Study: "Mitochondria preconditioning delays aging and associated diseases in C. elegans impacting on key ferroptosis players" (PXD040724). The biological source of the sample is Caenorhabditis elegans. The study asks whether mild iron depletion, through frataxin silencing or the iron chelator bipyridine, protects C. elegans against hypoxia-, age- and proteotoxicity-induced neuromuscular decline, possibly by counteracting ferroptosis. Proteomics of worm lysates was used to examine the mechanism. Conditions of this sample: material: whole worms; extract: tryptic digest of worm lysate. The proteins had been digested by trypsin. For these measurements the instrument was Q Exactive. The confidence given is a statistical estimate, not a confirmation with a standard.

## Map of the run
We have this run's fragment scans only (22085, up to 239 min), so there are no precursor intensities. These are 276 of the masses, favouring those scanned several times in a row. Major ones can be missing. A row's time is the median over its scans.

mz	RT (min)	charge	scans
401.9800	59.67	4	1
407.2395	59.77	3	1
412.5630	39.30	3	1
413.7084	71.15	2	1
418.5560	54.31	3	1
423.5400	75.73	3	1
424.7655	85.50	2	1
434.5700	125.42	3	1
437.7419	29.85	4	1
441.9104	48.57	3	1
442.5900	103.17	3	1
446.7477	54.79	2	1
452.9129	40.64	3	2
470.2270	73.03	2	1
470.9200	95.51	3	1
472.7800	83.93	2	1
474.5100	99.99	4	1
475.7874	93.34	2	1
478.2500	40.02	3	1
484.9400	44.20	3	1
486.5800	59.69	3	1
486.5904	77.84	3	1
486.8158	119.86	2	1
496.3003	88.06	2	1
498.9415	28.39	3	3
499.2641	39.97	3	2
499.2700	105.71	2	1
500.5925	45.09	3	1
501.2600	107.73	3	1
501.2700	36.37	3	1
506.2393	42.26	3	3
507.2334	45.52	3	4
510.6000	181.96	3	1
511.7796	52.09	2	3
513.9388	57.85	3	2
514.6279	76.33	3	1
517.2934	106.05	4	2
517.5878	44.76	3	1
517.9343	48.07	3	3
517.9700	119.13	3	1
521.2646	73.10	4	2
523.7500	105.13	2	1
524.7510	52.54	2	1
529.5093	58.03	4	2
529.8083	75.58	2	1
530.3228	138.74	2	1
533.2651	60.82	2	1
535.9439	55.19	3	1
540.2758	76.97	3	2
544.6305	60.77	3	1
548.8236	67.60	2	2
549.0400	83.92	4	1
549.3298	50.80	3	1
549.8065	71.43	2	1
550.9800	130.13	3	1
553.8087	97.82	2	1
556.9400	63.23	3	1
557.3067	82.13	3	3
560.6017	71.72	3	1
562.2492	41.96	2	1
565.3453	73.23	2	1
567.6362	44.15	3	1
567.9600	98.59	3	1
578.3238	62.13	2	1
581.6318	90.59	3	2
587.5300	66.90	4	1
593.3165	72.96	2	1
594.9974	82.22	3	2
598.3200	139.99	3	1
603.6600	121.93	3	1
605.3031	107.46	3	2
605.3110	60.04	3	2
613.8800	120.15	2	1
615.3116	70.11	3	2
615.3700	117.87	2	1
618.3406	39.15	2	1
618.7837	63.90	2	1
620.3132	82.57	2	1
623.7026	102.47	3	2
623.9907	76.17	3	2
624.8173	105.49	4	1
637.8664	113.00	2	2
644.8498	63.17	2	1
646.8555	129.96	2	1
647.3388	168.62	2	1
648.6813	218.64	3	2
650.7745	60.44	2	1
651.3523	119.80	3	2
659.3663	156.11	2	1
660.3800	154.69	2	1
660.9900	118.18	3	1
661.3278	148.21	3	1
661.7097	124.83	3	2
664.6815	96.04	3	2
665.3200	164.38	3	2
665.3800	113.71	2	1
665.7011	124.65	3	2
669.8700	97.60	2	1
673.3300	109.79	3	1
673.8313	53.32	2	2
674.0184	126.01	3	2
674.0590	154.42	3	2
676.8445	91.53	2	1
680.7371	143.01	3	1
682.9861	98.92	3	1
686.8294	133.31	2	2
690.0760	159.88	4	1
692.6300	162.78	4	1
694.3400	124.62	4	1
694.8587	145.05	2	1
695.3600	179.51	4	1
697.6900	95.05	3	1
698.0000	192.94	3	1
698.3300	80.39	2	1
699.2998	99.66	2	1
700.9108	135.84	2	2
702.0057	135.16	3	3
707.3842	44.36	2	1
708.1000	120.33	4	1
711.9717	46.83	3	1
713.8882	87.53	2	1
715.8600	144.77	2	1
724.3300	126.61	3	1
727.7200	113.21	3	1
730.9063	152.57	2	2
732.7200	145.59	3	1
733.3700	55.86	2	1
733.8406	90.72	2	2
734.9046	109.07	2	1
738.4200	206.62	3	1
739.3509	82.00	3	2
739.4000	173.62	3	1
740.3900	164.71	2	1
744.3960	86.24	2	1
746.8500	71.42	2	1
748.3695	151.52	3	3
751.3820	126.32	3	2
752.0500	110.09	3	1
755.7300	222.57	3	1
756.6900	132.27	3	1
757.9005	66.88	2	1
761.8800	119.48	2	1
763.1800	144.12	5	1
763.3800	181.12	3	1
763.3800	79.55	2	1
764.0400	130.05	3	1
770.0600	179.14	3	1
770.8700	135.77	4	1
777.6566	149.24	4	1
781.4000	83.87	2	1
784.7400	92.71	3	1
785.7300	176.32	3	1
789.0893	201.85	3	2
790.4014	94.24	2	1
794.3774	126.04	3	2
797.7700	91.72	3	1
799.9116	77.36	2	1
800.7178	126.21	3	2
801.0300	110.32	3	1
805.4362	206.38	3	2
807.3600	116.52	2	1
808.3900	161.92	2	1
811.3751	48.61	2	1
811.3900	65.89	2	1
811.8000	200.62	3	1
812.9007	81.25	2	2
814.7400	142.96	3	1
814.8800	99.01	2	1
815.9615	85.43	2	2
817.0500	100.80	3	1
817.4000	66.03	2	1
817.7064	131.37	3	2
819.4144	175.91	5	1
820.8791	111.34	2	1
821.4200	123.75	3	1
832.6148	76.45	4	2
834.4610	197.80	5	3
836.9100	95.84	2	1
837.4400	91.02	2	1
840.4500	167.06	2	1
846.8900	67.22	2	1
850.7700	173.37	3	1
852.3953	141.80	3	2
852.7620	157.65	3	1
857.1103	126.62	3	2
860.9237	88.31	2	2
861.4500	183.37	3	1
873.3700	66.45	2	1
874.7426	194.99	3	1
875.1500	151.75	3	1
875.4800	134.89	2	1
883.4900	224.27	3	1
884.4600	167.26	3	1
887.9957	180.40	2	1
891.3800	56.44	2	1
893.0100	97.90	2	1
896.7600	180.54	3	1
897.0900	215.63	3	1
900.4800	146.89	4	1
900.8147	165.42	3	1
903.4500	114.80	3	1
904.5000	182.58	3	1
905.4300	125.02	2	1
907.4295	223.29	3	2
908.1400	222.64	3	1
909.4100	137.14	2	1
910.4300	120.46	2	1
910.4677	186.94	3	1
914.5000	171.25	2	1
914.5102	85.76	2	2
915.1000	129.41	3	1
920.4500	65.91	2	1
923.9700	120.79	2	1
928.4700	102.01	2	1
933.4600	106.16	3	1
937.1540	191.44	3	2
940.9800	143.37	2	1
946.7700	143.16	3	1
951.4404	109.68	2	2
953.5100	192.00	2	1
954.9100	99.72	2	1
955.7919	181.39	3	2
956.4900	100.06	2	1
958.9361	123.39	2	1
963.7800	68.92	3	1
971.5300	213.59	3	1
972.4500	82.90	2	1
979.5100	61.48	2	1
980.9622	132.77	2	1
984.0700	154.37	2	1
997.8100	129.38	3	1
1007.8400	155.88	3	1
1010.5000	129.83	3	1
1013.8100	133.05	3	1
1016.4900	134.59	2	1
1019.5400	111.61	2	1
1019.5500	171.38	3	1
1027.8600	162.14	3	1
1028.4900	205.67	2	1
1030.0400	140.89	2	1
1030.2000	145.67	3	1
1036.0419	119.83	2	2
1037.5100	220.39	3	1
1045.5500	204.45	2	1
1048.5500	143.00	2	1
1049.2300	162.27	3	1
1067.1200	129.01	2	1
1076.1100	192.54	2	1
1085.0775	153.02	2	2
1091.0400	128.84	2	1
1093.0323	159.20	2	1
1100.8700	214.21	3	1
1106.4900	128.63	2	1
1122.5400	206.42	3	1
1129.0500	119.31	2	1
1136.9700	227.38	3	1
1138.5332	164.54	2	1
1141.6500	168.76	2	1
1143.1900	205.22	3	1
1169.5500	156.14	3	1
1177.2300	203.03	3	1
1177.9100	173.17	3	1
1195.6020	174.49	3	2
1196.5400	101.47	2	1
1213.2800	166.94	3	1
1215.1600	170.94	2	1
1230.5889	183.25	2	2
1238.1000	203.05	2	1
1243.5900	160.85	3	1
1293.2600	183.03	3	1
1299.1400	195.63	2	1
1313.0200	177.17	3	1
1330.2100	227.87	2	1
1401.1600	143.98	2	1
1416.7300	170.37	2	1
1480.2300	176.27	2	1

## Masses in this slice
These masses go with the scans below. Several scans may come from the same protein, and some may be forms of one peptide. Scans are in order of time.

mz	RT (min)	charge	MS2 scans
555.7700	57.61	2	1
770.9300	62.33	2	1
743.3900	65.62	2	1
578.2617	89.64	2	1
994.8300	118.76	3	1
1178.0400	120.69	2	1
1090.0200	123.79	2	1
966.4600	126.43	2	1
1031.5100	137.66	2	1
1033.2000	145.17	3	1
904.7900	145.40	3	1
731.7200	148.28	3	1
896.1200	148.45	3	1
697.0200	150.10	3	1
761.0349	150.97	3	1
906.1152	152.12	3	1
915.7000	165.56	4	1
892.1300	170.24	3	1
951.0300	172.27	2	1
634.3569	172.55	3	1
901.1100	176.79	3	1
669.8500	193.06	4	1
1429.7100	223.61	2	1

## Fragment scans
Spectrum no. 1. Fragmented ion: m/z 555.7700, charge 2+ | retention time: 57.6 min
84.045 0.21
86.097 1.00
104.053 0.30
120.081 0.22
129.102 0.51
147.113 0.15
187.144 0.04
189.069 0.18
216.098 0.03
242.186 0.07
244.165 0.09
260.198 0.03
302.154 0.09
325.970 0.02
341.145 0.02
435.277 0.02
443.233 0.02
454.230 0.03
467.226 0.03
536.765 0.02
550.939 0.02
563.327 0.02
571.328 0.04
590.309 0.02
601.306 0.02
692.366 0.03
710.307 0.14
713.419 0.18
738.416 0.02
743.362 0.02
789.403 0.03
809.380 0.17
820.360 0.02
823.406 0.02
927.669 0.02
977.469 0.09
Assignments: 467.226 [y3 +YER], 710.307 [y5 +NE], 809.380 [y6 +V], 189.069 [b2 +MG], 302.154 [b3 +I], 84.045 [imm E-H2O], 86.097 [imm L/I], 104.053 [imm M]
Candidate sequences:
1. MGIVNEYER (confidence 90%)
From: Ubiquitin-like modifier-activating enzyme 5 (uba-5, P91430)

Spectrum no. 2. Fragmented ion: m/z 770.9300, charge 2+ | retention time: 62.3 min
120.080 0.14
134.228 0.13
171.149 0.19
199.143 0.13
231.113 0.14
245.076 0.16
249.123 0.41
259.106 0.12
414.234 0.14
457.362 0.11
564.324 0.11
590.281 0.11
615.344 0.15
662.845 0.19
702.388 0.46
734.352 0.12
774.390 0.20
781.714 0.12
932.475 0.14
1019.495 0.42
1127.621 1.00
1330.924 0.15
Assignments: 702.388 [y6], 1127.621 [y10], 199.143 [b2 +VV], 414.234 [b4 +NT], 662.845 [y12-H2O²⁺], 171.149 [a2]
Candidate sequences:
1. VVNTPNTLSQAQIR (confidence 60%)
From: Peptidase metallopeptidase domain-containing protein (zmp-4, Q23227), if the peptide is right

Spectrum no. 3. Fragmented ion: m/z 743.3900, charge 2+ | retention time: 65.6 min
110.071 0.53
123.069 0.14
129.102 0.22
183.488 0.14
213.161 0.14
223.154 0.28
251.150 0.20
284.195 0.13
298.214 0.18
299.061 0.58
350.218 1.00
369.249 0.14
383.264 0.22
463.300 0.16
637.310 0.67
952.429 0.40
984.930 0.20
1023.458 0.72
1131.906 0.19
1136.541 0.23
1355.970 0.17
Assignments: 952.429 [y9], 1023.458 [y10 +A], 1136.541 [y11 +I], 637.310 [y12²⁺ +H], 213.161 [b2 +VI], 350.218 [b3 +H], 463.300 [b4 +I], 129.102 [y1-H2O], 223.154 [IH-CO internal], 251.150 [IH internal], 110.071 [imm H]
Candidate sequences:
1. VIHIAGDSFENGVK (confidence 90%)
From: Uncharacterized protein Y92H12BR.3 (Y92H12BR.3, Q9BPN8)

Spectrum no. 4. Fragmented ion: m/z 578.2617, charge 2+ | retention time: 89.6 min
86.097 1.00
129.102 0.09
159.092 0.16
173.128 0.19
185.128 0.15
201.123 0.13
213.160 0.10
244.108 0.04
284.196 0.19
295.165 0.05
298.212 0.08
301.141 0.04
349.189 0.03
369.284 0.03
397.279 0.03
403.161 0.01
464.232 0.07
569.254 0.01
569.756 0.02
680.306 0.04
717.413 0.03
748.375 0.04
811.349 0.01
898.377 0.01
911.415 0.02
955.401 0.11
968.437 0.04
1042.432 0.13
Assignments: 464.232 [y3 +WMK], 680.306 [y5 +TD], 811.349 [y6 +M], 898.377 [y7 +S], 955.401 [y8 +G], 1042.432 [y9 +S], 201.123 [b2 +IS], 129.102 [y1-H2O], 173.128 [a2], 569.254 [precursor-H2O²⁺], 403.161 [TDW internal], 86.097 [imm L/I], 159.092 [imm W]
Candidate sequences:
1. ISGSMTDWMK (confidence 99%)
From: Uncharacterized protein Y92H12BR.3 (Y92H12BR.3, Q9BPN8)

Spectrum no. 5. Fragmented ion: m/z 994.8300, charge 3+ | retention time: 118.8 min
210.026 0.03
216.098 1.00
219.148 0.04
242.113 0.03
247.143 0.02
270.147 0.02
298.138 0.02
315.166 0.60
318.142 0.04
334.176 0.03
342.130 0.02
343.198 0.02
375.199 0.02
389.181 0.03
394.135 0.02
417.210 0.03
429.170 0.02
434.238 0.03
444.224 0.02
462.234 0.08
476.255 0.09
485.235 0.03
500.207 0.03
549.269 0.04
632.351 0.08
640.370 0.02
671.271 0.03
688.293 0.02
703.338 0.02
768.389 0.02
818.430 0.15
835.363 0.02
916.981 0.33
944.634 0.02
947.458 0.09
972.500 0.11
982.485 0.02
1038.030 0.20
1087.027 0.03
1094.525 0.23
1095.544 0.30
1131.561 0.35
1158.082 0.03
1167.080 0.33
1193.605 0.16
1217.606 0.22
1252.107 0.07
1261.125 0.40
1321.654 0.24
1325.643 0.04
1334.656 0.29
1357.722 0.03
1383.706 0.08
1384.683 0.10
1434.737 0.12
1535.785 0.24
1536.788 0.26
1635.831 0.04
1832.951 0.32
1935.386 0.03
Assignments: no assignments
Candidate sequences: no confident match

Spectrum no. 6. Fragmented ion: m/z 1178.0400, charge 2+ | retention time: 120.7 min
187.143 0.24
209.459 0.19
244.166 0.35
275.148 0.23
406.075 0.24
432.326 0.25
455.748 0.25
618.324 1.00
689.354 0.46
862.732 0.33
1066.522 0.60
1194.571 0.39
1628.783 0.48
Assignments: 244.166 [y2 +PK], 618.324 [y5 +PNY], 689.354 [y6 +A], 1066.522 [y9 +FTE], 1194.571 [y10 +Q], 1628.783 [y14], 187.143 [a2]
Candidate sequences:
1. TIYGYEYDGVQFTEAPNYPK (confidence 90%)
From: Peptidase metallopeptidase domain-containing protein (zmp-4, Q23227)

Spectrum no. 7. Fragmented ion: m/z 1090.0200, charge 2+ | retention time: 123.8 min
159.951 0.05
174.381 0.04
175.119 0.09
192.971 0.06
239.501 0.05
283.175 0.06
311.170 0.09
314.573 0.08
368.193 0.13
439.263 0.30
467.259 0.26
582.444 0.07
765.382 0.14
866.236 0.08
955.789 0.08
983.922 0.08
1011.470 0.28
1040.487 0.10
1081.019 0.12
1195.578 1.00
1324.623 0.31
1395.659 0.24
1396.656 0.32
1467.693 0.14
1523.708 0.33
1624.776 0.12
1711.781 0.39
Assignments: no assignments
Candidate sequences: no peptide assigned

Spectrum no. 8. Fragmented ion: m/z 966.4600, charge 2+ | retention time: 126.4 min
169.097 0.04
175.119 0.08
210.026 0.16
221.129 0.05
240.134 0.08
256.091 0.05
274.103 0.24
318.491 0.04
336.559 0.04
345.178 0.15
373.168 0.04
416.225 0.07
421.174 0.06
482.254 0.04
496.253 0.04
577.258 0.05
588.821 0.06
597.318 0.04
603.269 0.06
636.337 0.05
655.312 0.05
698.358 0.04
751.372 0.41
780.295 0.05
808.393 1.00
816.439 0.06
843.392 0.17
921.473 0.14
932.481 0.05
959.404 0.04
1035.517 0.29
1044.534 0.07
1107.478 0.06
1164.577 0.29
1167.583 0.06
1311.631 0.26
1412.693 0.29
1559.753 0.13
Assignments: 175.119 [y1 +R], 496.253 [y4 +YSA], 751.372 [y7 +PGT], 808.393 [y8 +G], 921.473 [y9 +I], 1035.517 [y10 +N], 1164.577 [y11 +E], 1311.631 [y12 +F], 1412.693 [y13 +T], 1559.753 [y14 +F], 274.103 [b3 +GTD], 373.168 [b4 +V], 256.091 [b3-H2O], 603.269 [b6-H2O], 1107.478 [b10-NH3], 345.178 [a4], 577.258 [PGTYSA internal]
Candidate sequences:
1. GTDVFTFENIGPGTYSAR (confidence 99%)
From: Nicotinic receptor-associated protein 4 (nra-4, H2KYE0)

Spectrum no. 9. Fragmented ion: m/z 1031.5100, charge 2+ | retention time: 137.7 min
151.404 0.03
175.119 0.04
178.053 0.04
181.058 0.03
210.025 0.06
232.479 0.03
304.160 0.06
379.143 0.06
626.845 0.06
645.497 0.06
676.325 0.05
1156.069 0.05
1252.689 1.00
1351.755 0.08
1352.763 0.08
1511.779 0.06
Assignments: 175.119 [y1 +R], 304.160 [y2 +E], 676.325 [y6], 1252.689 [y12], 626.845 [y12²⁺], 1351.755 [y13 +V], 1511.779 [y14 +C(+57.02)], 379.143 [AC(+57.02)F internal], 1352.763 [y13+i]
Candidate sequences:
1. TAC(+57.02)FAC(+57.02)VPPLVVASGIDER (confidence 90%)
From: Ubiquitin-like modifier-activating enzyme 5 (uba-5, P91430)

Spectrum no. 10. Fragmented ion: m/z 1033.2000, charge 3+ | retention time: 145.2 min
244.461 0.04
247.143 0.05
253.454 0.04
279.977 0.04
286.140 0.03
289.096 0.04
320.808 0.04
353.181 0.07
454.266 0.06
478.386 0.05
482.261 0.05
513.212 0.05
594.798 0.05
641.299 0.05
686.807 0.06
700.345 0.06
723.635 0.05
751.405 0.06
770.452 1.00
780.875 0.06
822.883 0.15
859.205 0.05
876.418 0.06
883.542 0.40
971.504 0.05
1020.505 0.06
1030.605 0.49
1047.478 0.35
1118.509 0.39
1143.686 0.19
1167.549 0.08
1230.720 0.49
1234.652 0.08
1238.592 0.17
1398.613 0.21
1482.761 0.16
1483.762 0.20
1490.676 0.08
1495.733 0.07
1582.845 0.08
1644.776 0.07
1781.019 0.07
Assignments: 770.452 [y7], 883.542 [y8 +L], 1030.605 [y9 +F], 1143.686 [y10 +L], 1230.720 [y11 +S], 1167.549 [b11], 1238.592 [b12 +A], 1398.613 [b13 +C(+57.02)], 289.096 [GAC(+57.02) internal]
Candidate sequences:
1. TNANVHLSC(+57.02)IGAC(+57.02)PTATVSLFLPGQTLVR (confidence 90%)
From: Nicotinic receptor-associated protein 4 (nra-4, H2KYE0)

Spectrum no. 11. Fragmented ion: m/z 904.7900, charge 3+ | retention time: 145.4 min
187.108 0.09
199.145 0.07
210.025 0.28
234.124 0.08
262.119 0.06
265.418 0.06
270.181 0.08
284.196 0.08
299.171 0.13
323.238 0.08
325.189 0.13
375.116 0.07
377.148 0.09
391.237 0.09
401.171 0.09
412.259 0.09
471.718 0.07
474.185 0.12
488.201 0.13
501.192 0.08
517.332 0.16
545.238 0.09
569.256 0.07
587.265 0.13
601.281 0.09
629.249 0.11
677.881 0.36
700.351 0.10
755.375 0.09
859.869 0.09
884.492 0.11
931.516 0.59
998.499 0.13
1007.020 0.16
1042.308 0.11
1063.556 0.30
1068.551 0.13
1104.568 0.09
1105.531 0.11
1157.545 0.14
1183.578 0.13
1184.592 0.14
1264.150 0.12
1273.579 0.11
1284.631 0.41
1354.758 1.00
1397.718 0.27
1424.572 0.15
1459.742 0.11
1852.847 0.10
Assignments: 517.332 [y4], 931.516 [y8], 1354.758 [y12], 677.881 [y12²⁺], 884.492 [y16²⁺], 1007.020 [y18²⁺ +NM], 1063.556 [y19²⁺ +I], 187.108 [b2 +VS], 474.185 [b5 +DGD], 587.265 [b6 +L], 700.351 [b7 +I], 998.499 [y18-NH3²⁺], 569.256 [b6-H2O], 325.189 [NLP internal], 375.116 [SDGD internal]
Candidate sequences:
1. VSDGDLINMEGNLPLNVGDEIKLEK (confidence 90%)
From: Large ribosomal subunit protein bL21m (mrpl-21, Q6A575)

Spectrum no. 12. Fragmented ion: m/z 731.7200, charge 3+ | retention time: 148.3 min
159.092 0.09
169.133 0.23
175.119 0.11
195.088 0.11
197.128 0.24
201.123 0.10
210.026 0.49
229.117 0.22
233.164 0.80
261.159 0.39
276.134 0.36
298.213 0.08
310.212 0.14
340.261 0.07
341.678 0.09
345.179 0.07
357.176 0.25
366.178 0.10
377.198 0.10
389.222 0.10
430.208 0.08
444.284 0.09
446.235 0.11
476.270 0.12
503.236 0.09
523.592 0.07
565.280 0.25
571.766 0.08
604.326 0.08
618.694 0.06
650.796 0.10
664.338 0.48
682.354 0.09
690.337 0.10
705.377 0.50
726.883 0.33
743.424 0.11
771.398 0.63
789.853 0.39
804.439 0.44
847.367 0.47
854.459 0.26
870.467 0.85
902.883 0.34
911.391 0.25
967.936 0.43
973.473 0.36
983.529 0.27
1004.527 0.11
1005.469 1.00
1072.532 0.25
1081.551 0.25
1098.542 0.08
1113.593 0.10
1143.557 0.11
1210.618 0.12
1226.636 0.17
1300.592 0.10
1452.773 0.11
Assignments: 476.270 [y4], 604.326 [y5 +Q], 705.377 [y6 +T], 804.439 [y7 +V], 1081.551 [y9 +NY], 771.398 [b7], 870.467 [b8 +V], 1226.636 [b11 +LEN], 345.179 [y3-H2O], 682.354 [b6-H2O], 341.678 [b6-H2O²⁺], 377.198 [b7-H2O²⁺], 357.176 [LEN internal]
Candidate sequences:
1. RLEEATAVLENYVTQLESK (confidence 99%)
From: Biogenesis of lysosome-related organelles complex 1 subunit 2 (blos-2, Q95XD3)
Probable co-eluting peptide: LFLQDFMTGHPEDAFAAER, 3+, precursor 732.34. Ions: 175.119 [y1], 261.159 [b2], 446.235 [y4], 664.338 [y6], 1005.469 [y9], 1300.592 [y12]

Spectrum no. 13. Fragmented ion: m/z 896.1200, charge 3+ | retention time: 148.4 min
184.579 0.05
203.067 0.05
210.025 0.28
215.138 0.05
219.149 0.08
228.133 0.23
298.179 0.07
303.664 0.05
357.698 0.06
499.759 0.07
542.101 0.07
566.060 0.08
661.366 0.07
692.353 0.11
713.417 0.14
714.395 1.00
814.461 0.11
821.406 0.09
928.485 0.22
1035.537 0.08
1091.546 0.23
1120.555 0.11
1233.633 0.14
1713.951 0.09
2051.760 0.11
Assignments: 714.395 [y6], 357.698 [y6²⁺], 928.485 [y8 +DV], 1091.546 [y9 +Y], 219.149 [a2], 215.138 [IT internal], 228.133 [NL internal]
Candidate sequences:
1. FVETTGATPDITITFYDVPQSNLR with an M+1 precursor (confidence 60%)
From: Peptidase metallopeptidase domain-containing protein (zmp-4, Q23227), if the peptide is right

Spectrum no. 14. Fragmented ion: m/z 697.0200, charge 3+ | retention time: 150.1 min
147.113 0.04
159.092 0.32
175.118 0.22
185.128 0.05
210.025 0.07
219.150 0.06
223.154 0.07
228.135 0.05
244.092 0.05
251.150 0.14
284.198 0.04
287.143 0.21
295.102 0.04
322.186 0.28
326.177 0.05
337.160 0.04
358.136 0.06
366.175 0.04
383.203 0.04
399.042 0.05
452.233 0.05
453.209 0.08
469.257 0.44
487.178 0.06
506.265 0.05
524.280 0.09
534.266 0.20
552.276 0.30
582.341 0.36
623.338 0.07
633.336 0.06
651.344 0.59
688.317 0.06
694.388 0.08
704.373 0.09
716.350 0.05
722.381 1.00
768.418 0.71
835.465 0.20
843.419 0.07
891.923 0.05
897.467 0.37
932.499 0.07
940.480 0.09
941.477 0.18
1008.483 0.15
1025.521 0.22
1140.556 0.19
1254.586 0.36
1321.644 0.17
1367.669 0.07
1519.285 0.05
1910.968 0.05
Assignments: 175.118 [y1 +R], 322.186 [y2 +F], 469.257 [y3 +F], 582.341 [y4 +L], 768.418 [y5 +W], 897.467 [y6 +E], 1025.521 [y7 +Q], 1140.556 [y8 +D], 1254.586 [y9 +N], 1367.669 [y10 +I], 251.150 [b2 +HL], 366.175 [b3 +D], 453.209 [b4 +S], 552.276 [b5 +V], 651.344 [b6 +V], 326.177 [b6²⁺], 722.381 [b7 +A], 835.465 [b8 +I], 1321.644 [b12], 452.233 [y3-NH3], 1008.483 [y7-NH3], 534.266 [b5-H2O], 633.336 [b6-H2O], 704.373 [b7-H2O], 223.154 [a2], 524.280 [a5], 694.388 [a7], 185.128 [AI internal], 228.135 [IN internal], 244.092 [DQ internal], 284.198 [VAI internal], 358.136 [NDQ internal], 487.178 [NDQE internal], 159.092 [imm W]
Candidate sequences:
1. HLDSVVAINDQEWLFFR (confidence 99%)
From: Peptidase metallopeptidase domain-containing protein (zmp-4, Q23227)

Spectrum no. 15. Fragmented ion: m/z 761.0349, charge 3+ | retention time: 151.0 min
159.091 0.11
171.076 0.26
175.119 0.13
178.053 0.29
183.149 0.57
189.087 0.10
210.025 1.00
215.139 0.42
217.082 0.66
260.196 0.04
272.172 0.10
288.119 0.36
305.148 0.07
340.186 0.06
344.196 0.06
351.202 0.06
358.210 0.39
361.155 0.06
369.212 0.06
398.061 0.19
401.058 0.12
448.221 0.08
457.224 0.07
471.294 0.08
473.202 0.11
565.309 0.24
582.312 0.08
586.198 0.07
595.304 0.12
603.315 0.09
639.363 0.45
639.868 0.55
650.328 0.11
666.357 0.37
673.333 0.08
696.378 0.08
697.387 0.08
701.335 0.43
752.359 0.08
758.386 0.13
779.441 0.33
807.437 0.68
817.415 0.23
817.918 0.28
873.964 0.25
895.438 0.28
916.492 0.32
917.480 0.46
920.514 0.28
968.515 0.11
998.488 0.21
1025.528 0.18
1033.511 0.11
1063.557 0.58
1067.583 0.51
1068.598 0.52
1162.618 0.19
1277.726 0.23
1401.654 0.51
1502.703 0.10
Assignments: 175.119 [y1 +R], 565.309 [y5], 666.357 [y6 +T], 779.441 [y7 +L], 916.492 [y8 +H], 817.415 [y14²⁺], 873.964 [y15²⁺ +L], 917.480 [y16²⁺ +S], 217.082 [b2 +TD], 288.119 [b3 +A], 344.196 [y3-NH3], 189.087 [a2], 361.155 [C(+57.02)SL internal], 817.918 [y14²⁺+i]
Candidate sequences:
1. TDAC(+57.02)SLNEDLVFHLTGFSVR (confidence 99%)
From: Nicotinic receptor-associated protein 4 (nra-4, H2KYE0)
Probable co-eluting peptide: EIPIFIGQFSQLK, 2+, precursor 760.43. Ions: 260.196 [y2], 340.186 [b3], 807.437 [y7], 920.514 [y8], 1067.583 [y9], 1277.726 [y11]

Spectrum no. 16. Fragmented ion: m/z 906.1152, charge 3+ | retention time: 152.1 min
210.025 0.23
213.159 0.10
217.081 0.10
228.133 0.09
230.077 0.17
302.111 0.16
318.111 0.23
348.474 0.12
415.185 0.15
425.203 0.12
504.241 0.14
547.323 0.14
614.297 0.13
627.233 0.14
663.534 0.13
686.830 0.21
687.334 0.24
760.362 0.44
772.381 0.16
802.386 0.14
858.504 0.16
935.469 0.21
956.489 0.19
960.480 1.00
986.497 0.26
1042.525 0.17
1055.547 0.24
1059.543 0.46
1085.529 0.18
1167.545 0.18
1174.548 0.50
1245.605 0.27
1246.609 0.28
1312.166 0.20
Assignments: 504.241 [y4], 760.362 [y6 +QQ], 960.480 [y8 +SI], 1059.543 [y9 +V], 1174.548 [y10 +D], 1245.605 [y11 +A], 302.111 [b2 +WD], 614.297 [b6], 956.489 [b9 +KDV], 1055.547 [b10 +V], 686.830 [b13²⁺ +MAD], 1042.525 [y9-NH3], 318.111 [MAD internal], 687.334 [b13²⁺+i], 1246.609 [y11+i]
Candidate sequences:
1. WDIAGAKDVVMADVADVSIQQAEER (confidence 90%)
From: mRNA cap guanine-N(7) methyltransferase (tag-72, Q9XVS1)

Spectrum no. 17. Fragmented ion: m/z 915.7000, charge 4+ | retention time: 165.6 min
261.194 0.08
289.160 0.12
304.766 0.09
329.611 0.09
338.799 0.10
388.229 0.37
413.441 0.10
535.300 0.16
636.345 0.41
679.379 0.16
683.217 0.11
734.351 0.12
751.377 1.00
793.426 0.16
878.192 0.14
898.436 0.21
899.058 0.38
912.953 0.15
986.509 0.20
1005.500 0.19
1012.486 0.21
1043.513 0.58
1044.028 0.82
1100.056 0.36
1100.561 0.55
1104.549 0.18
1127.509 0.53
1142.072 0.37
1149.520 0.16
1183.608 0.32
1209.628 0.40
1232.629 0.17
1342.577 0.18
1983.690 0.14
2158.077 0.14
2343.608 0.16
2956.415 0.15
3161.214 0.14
Assignments: 289.160 [y2 +NR], 388.229 [y3 +V], 535.300 [y4 +F], 636.345 [y5 +T], 751.377 [y6 +D], 898.436 [y7 +F], 1012.486 [y8 +N], 1127.509 [y9 +D], 679.379 [b6], 793.426 [b7 +N], 1005.500 [b9 +PD], 1104.549 [b10 +V], 1232.629 [b11 +Q], 912.953 [b16²⁺], 986.509 [b17²⁺ +F], 1043.513 [b18²⁺ +N], 1100.056 [b19²⁺ +I], 734.351 [y6-NH3], 1342.577 [y11-NH3], 1142.072 [b20-NH3²⁺], 1100.561 [b19²⁺+i]
Candidate sequences:
1. DTLIHVNPDVQIEVHNFNITTMDNFDTFVNR with an M+1 precursor (confidence 95%)
From: Ubiquitin-like modifier-activating enzyme 5 (uba-5, P91430)

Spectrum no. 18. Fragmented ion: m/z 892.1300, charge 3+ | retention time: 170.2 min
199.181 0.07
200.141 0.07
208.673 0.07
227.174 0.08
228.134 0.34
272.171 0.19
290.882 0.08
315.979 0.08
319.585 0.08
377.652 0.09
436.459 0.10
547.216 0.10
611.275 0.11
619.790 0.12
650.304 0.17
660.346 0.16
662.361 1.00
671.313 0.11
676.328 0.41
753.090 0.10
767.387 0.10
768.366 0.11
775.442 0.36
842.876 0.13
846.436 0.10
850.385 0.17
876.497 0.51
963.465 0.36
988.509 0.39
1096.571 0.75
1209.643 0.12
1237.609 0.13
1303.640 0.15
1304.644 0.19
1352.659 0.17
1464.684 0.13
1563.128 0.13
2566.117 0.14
Assignments: no assignments
Candidate sequences: unidentified

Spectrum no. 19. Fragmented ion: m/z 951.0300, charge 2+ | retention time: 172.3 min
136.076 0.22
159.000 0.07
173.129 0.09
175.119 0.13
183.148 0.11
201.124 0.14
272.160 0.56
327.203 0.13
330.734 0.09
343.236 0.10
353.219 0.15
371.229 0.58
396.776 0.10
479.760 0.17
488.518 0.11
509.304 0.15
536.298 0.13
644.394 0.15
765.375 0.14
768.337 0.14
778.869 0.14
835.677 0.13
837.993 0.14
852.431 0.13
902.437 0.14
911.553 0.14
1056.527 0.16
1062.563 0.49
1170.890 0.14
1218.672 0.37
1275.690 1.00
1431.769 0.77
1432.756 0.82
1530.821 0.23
Assignments: 175.119 [y1 +R], 1062.563 [y10], 1431.769 [y15], 1530.821 [y16 +V], 201.124 [b2 +TV], 272.160 [b3 +A], 371.229 [b4 +V], 353.219 [b4-H2O], 509.304 [b6-H2O], 173.129 [a2], 343.236 [a4], 327.203 [AVVG internal]
Candidate sequences:
1. TVAVVGVGGVGSVVAEMLTR (confidence 90%)
From: Ubiquitin-like modifier-activating enzyme 5 (uba-5, P91430)

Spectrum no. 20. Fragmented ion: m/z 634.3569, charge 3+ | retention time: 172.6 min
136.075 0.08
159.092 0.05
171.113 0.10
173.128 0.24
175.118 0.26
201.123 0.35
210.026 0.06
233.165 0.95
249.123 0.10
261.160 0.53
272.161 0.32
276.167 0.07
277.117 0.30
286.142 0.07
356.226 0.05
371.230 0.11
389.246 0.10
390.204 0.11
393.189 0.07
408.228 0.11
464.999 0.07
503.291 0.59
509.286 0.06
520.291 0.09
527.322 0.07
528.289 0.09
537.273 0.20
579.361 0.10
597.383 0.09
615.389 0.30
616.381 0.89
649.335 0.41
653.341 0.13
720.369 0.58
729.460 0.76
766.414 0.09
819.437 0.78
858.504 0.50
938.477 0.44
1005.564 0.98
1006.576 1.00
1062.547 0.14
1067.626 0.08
Same neutral mass as scan 19, in a different charge state and at about the same time. The peaks in common include scan 19's b2, b3, b4, y1 and y10.
Assignments: 175.118 [y1 +R], 276.167 [y2 +T], 389.246 [y3 +L], 520.291 [y4 +M], 649.335 [y5 +E], 720.369 [y6 +A], 819.437 [y7 +V], 1062.547 [y10 +GSV], 201.123 [b2 +TV], 272.161 [b3 +A], 371.230 [b4 +V], 527.322 [b6 +VG], 173.128 [a2]
Candidate sequences:
1. TVAVVGVGGVGSVVAEMLTR (confidence 99%)
From: Ubiquitin-like modifier-activating enzyme 5 (uba-5, P91430)

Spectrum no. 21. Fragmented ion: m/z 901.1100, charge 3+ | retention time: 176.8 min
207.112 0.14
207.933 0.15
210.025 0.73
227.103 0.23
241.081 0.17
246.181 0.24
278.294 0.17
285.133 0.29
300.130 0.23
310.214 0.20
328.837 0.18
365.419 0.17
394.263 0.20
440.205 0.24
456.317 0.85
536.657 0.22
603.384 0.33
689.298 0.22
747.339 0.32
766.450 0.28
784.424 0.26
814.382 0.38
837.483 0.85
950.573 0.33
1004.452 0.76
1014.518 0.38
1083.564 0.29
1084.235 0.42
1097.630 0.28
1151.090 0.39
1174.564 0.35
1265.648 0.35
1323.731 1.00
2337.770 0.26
Assignments: 246.181 [y2 +VK], 456.317 [y4 +PL], 603.384 [y5 +F], 766.450 [y6 +Y], 837.483 [y7 +A], 950.573 [y8 +L], 1097.630 [y9 +F], 1323.731 [y11 +PE], 285.133 [b2 +FH], 747.339 [b6], 1004.452 [b8 +EQ], 689.298 [b11²⁺ +VNC(+57.02)], 227.103 [PE internal], 310.214 [PLV internal]
Candidate sequences:
1. FHFSLDEQVNC(+57.02)PEFLAYFPLVK with an M+1 precursor (confidence 95%)
From: mRNA cap guanine-N(7) methyltransferase (tag-72, Q9XVS1)

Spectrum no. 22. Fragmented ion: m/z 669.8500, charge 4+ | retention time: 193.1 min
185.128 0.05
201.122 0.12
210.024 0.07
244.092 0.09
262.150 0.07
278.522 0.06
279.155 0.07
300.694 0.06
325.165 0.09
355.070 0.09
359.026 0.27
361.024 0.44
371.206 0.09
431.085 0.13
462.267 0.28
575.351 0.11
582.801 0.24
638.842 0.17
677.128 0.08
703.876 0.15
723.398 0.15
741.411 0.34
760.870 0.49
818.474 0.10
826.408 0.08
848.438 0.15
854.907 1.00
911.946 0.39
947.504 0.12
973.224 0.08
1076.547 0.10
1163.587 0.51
Assignments: no assignments
Candidate sequences: no reliable match

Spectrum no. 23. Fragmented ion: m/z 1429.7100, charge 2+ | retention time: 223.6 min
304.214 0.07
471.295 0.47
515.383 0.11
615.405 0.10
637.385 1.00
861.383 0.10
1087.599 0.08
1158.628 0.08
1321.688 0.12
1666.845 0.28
Assignments: 471.295 [y4], 1087.599 [y10], 1158.628 [y11 +A], 1321.688 [y12 +Y], 1666.845 [y15 +MTL]
Candidate sequences:
1. TESMNPFVDAVMTLYATSSIDLPNIK with an M+1 precursor (confidence 55%)
2. TESMN(+0.98)PFVDAVMTLYATSSIDLPNIK (confidence 5%)
A deamidated peptide is hard to tell from a heavier isotope of the unmodified one.
From: Nicotinic receptor-associated protein 4 (nra-4, H2KYE0), if the peptide is right

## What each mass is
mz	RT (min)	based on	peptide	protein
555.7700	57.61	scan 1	MGIVNEYER	uba-5
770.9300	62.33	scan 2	VVNTPNTLSQAQIR (uncertain)	zmp-4, if the peptide is right
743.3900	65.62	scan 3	VIHIAGDSFENGVK	Y92H12BR.3
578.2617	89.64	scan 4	ISGSMTDWMK	Y92H12BR.3
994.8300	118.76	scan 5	no label	-
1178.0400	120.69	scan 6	TIYGYEYDGVQFTEAPNYPK	zmp-4
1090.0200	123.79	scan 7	no label	-
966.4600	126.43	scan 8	GTDVFTFENIGPGTYSAR	nra-4
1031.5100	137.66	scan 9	TAC(+57.02)FAC(+57.02)VPPLVVASGIDER	uba-5
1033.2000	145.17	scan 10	TNANVHLSC(+57.02)IGAC(+57.02)PTATVSLFLPGQTLVR	nra-4
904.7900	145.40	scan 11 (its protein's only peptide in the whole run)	VSDGDLINMEGNLPLNVGDEIKLEK	mrpl-21 (rests on one peptide)
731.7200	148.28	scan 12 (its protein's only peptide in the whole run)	RLEEATAVLENYVTQLESK	blos-2 (rests on one peptide)
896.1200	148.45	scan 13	FVETTGATPDITITFYDVPQSNLR with an M+1 precursor (uncertain)	zmp-4, if the peptide is right
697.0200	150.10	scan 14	HLDSVVAINDQEWLFFR	zmp-4
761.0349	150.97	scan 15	TDAC(+57.02)SLNEDLVFHLTGFSVR	nra-4
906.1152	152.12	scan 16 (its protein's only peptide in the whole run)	WDIAGAKDVVMADVADVSIQQAEER	tag-72 (rests on one peptide)
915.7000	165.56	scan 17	DTLIHVNPDVQIEVHNFNITTMDNFDTFVNR with an M+1 precursor	uba-5
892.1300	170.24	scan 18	no label	-
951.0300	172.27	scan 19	TVAVVGVGGVGSVVAEMLTR	uba-5
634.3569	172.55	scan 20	TVAVVGVGGVGSVVAEMLTR	uba-5
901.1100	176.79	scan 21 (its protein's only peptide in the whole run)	FHFSLDEQVNC(+57.02)PEFLAYFPLVK with an M+1 precursor	tag-72 (rests on one peptide)
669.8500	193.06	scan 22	no label	-
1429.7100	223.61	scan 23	TESMNPFVDAVMTLYATSSIDLPNIK with an M+1 precursor (uncertain)	nra-4, if the peptide is right

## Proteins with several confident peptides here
- Scans 1, 9, 17, 19 and 20: 4 peptides of Ubiquitin-like modifier-activating enzyme 5 (uba-5, P91430). These scans cover residues 73-81, 86-105, 144-174 and 234-252 of its 419 residues.
- Scans 3 and 4: 2 peptides of Uncharacterized protein Y92H12BR.3 (Y92H12BR.3, Q9BPN8). These scans cover residues 50-59 and 292-305 of its 637 residues.
- Scans 6 and 14: 2 peptides of Peptidase metallopeptidase domain-containing protein (zmp-4, Q23227). These scans cover residues 289-305 and 352-371 of its 472 residues. Scans 2 and 13 may belong here too.
- Scans 8, 10 and 15: 3 peptides of Nicotinic receptor-associated protein 4 (nra-4, H2KYE0). These scans cover residues 99-118, 466-494 and 498-515 of its 1123 residues. Scan 23 may belong here too.
- Scans 16 and 21: 2 peptides of mRNA cap guanine-N(7) methyltransferase (tag-72, Q9XVS1). These scans cover residues 72-96 and 218-239 of its 380 residues.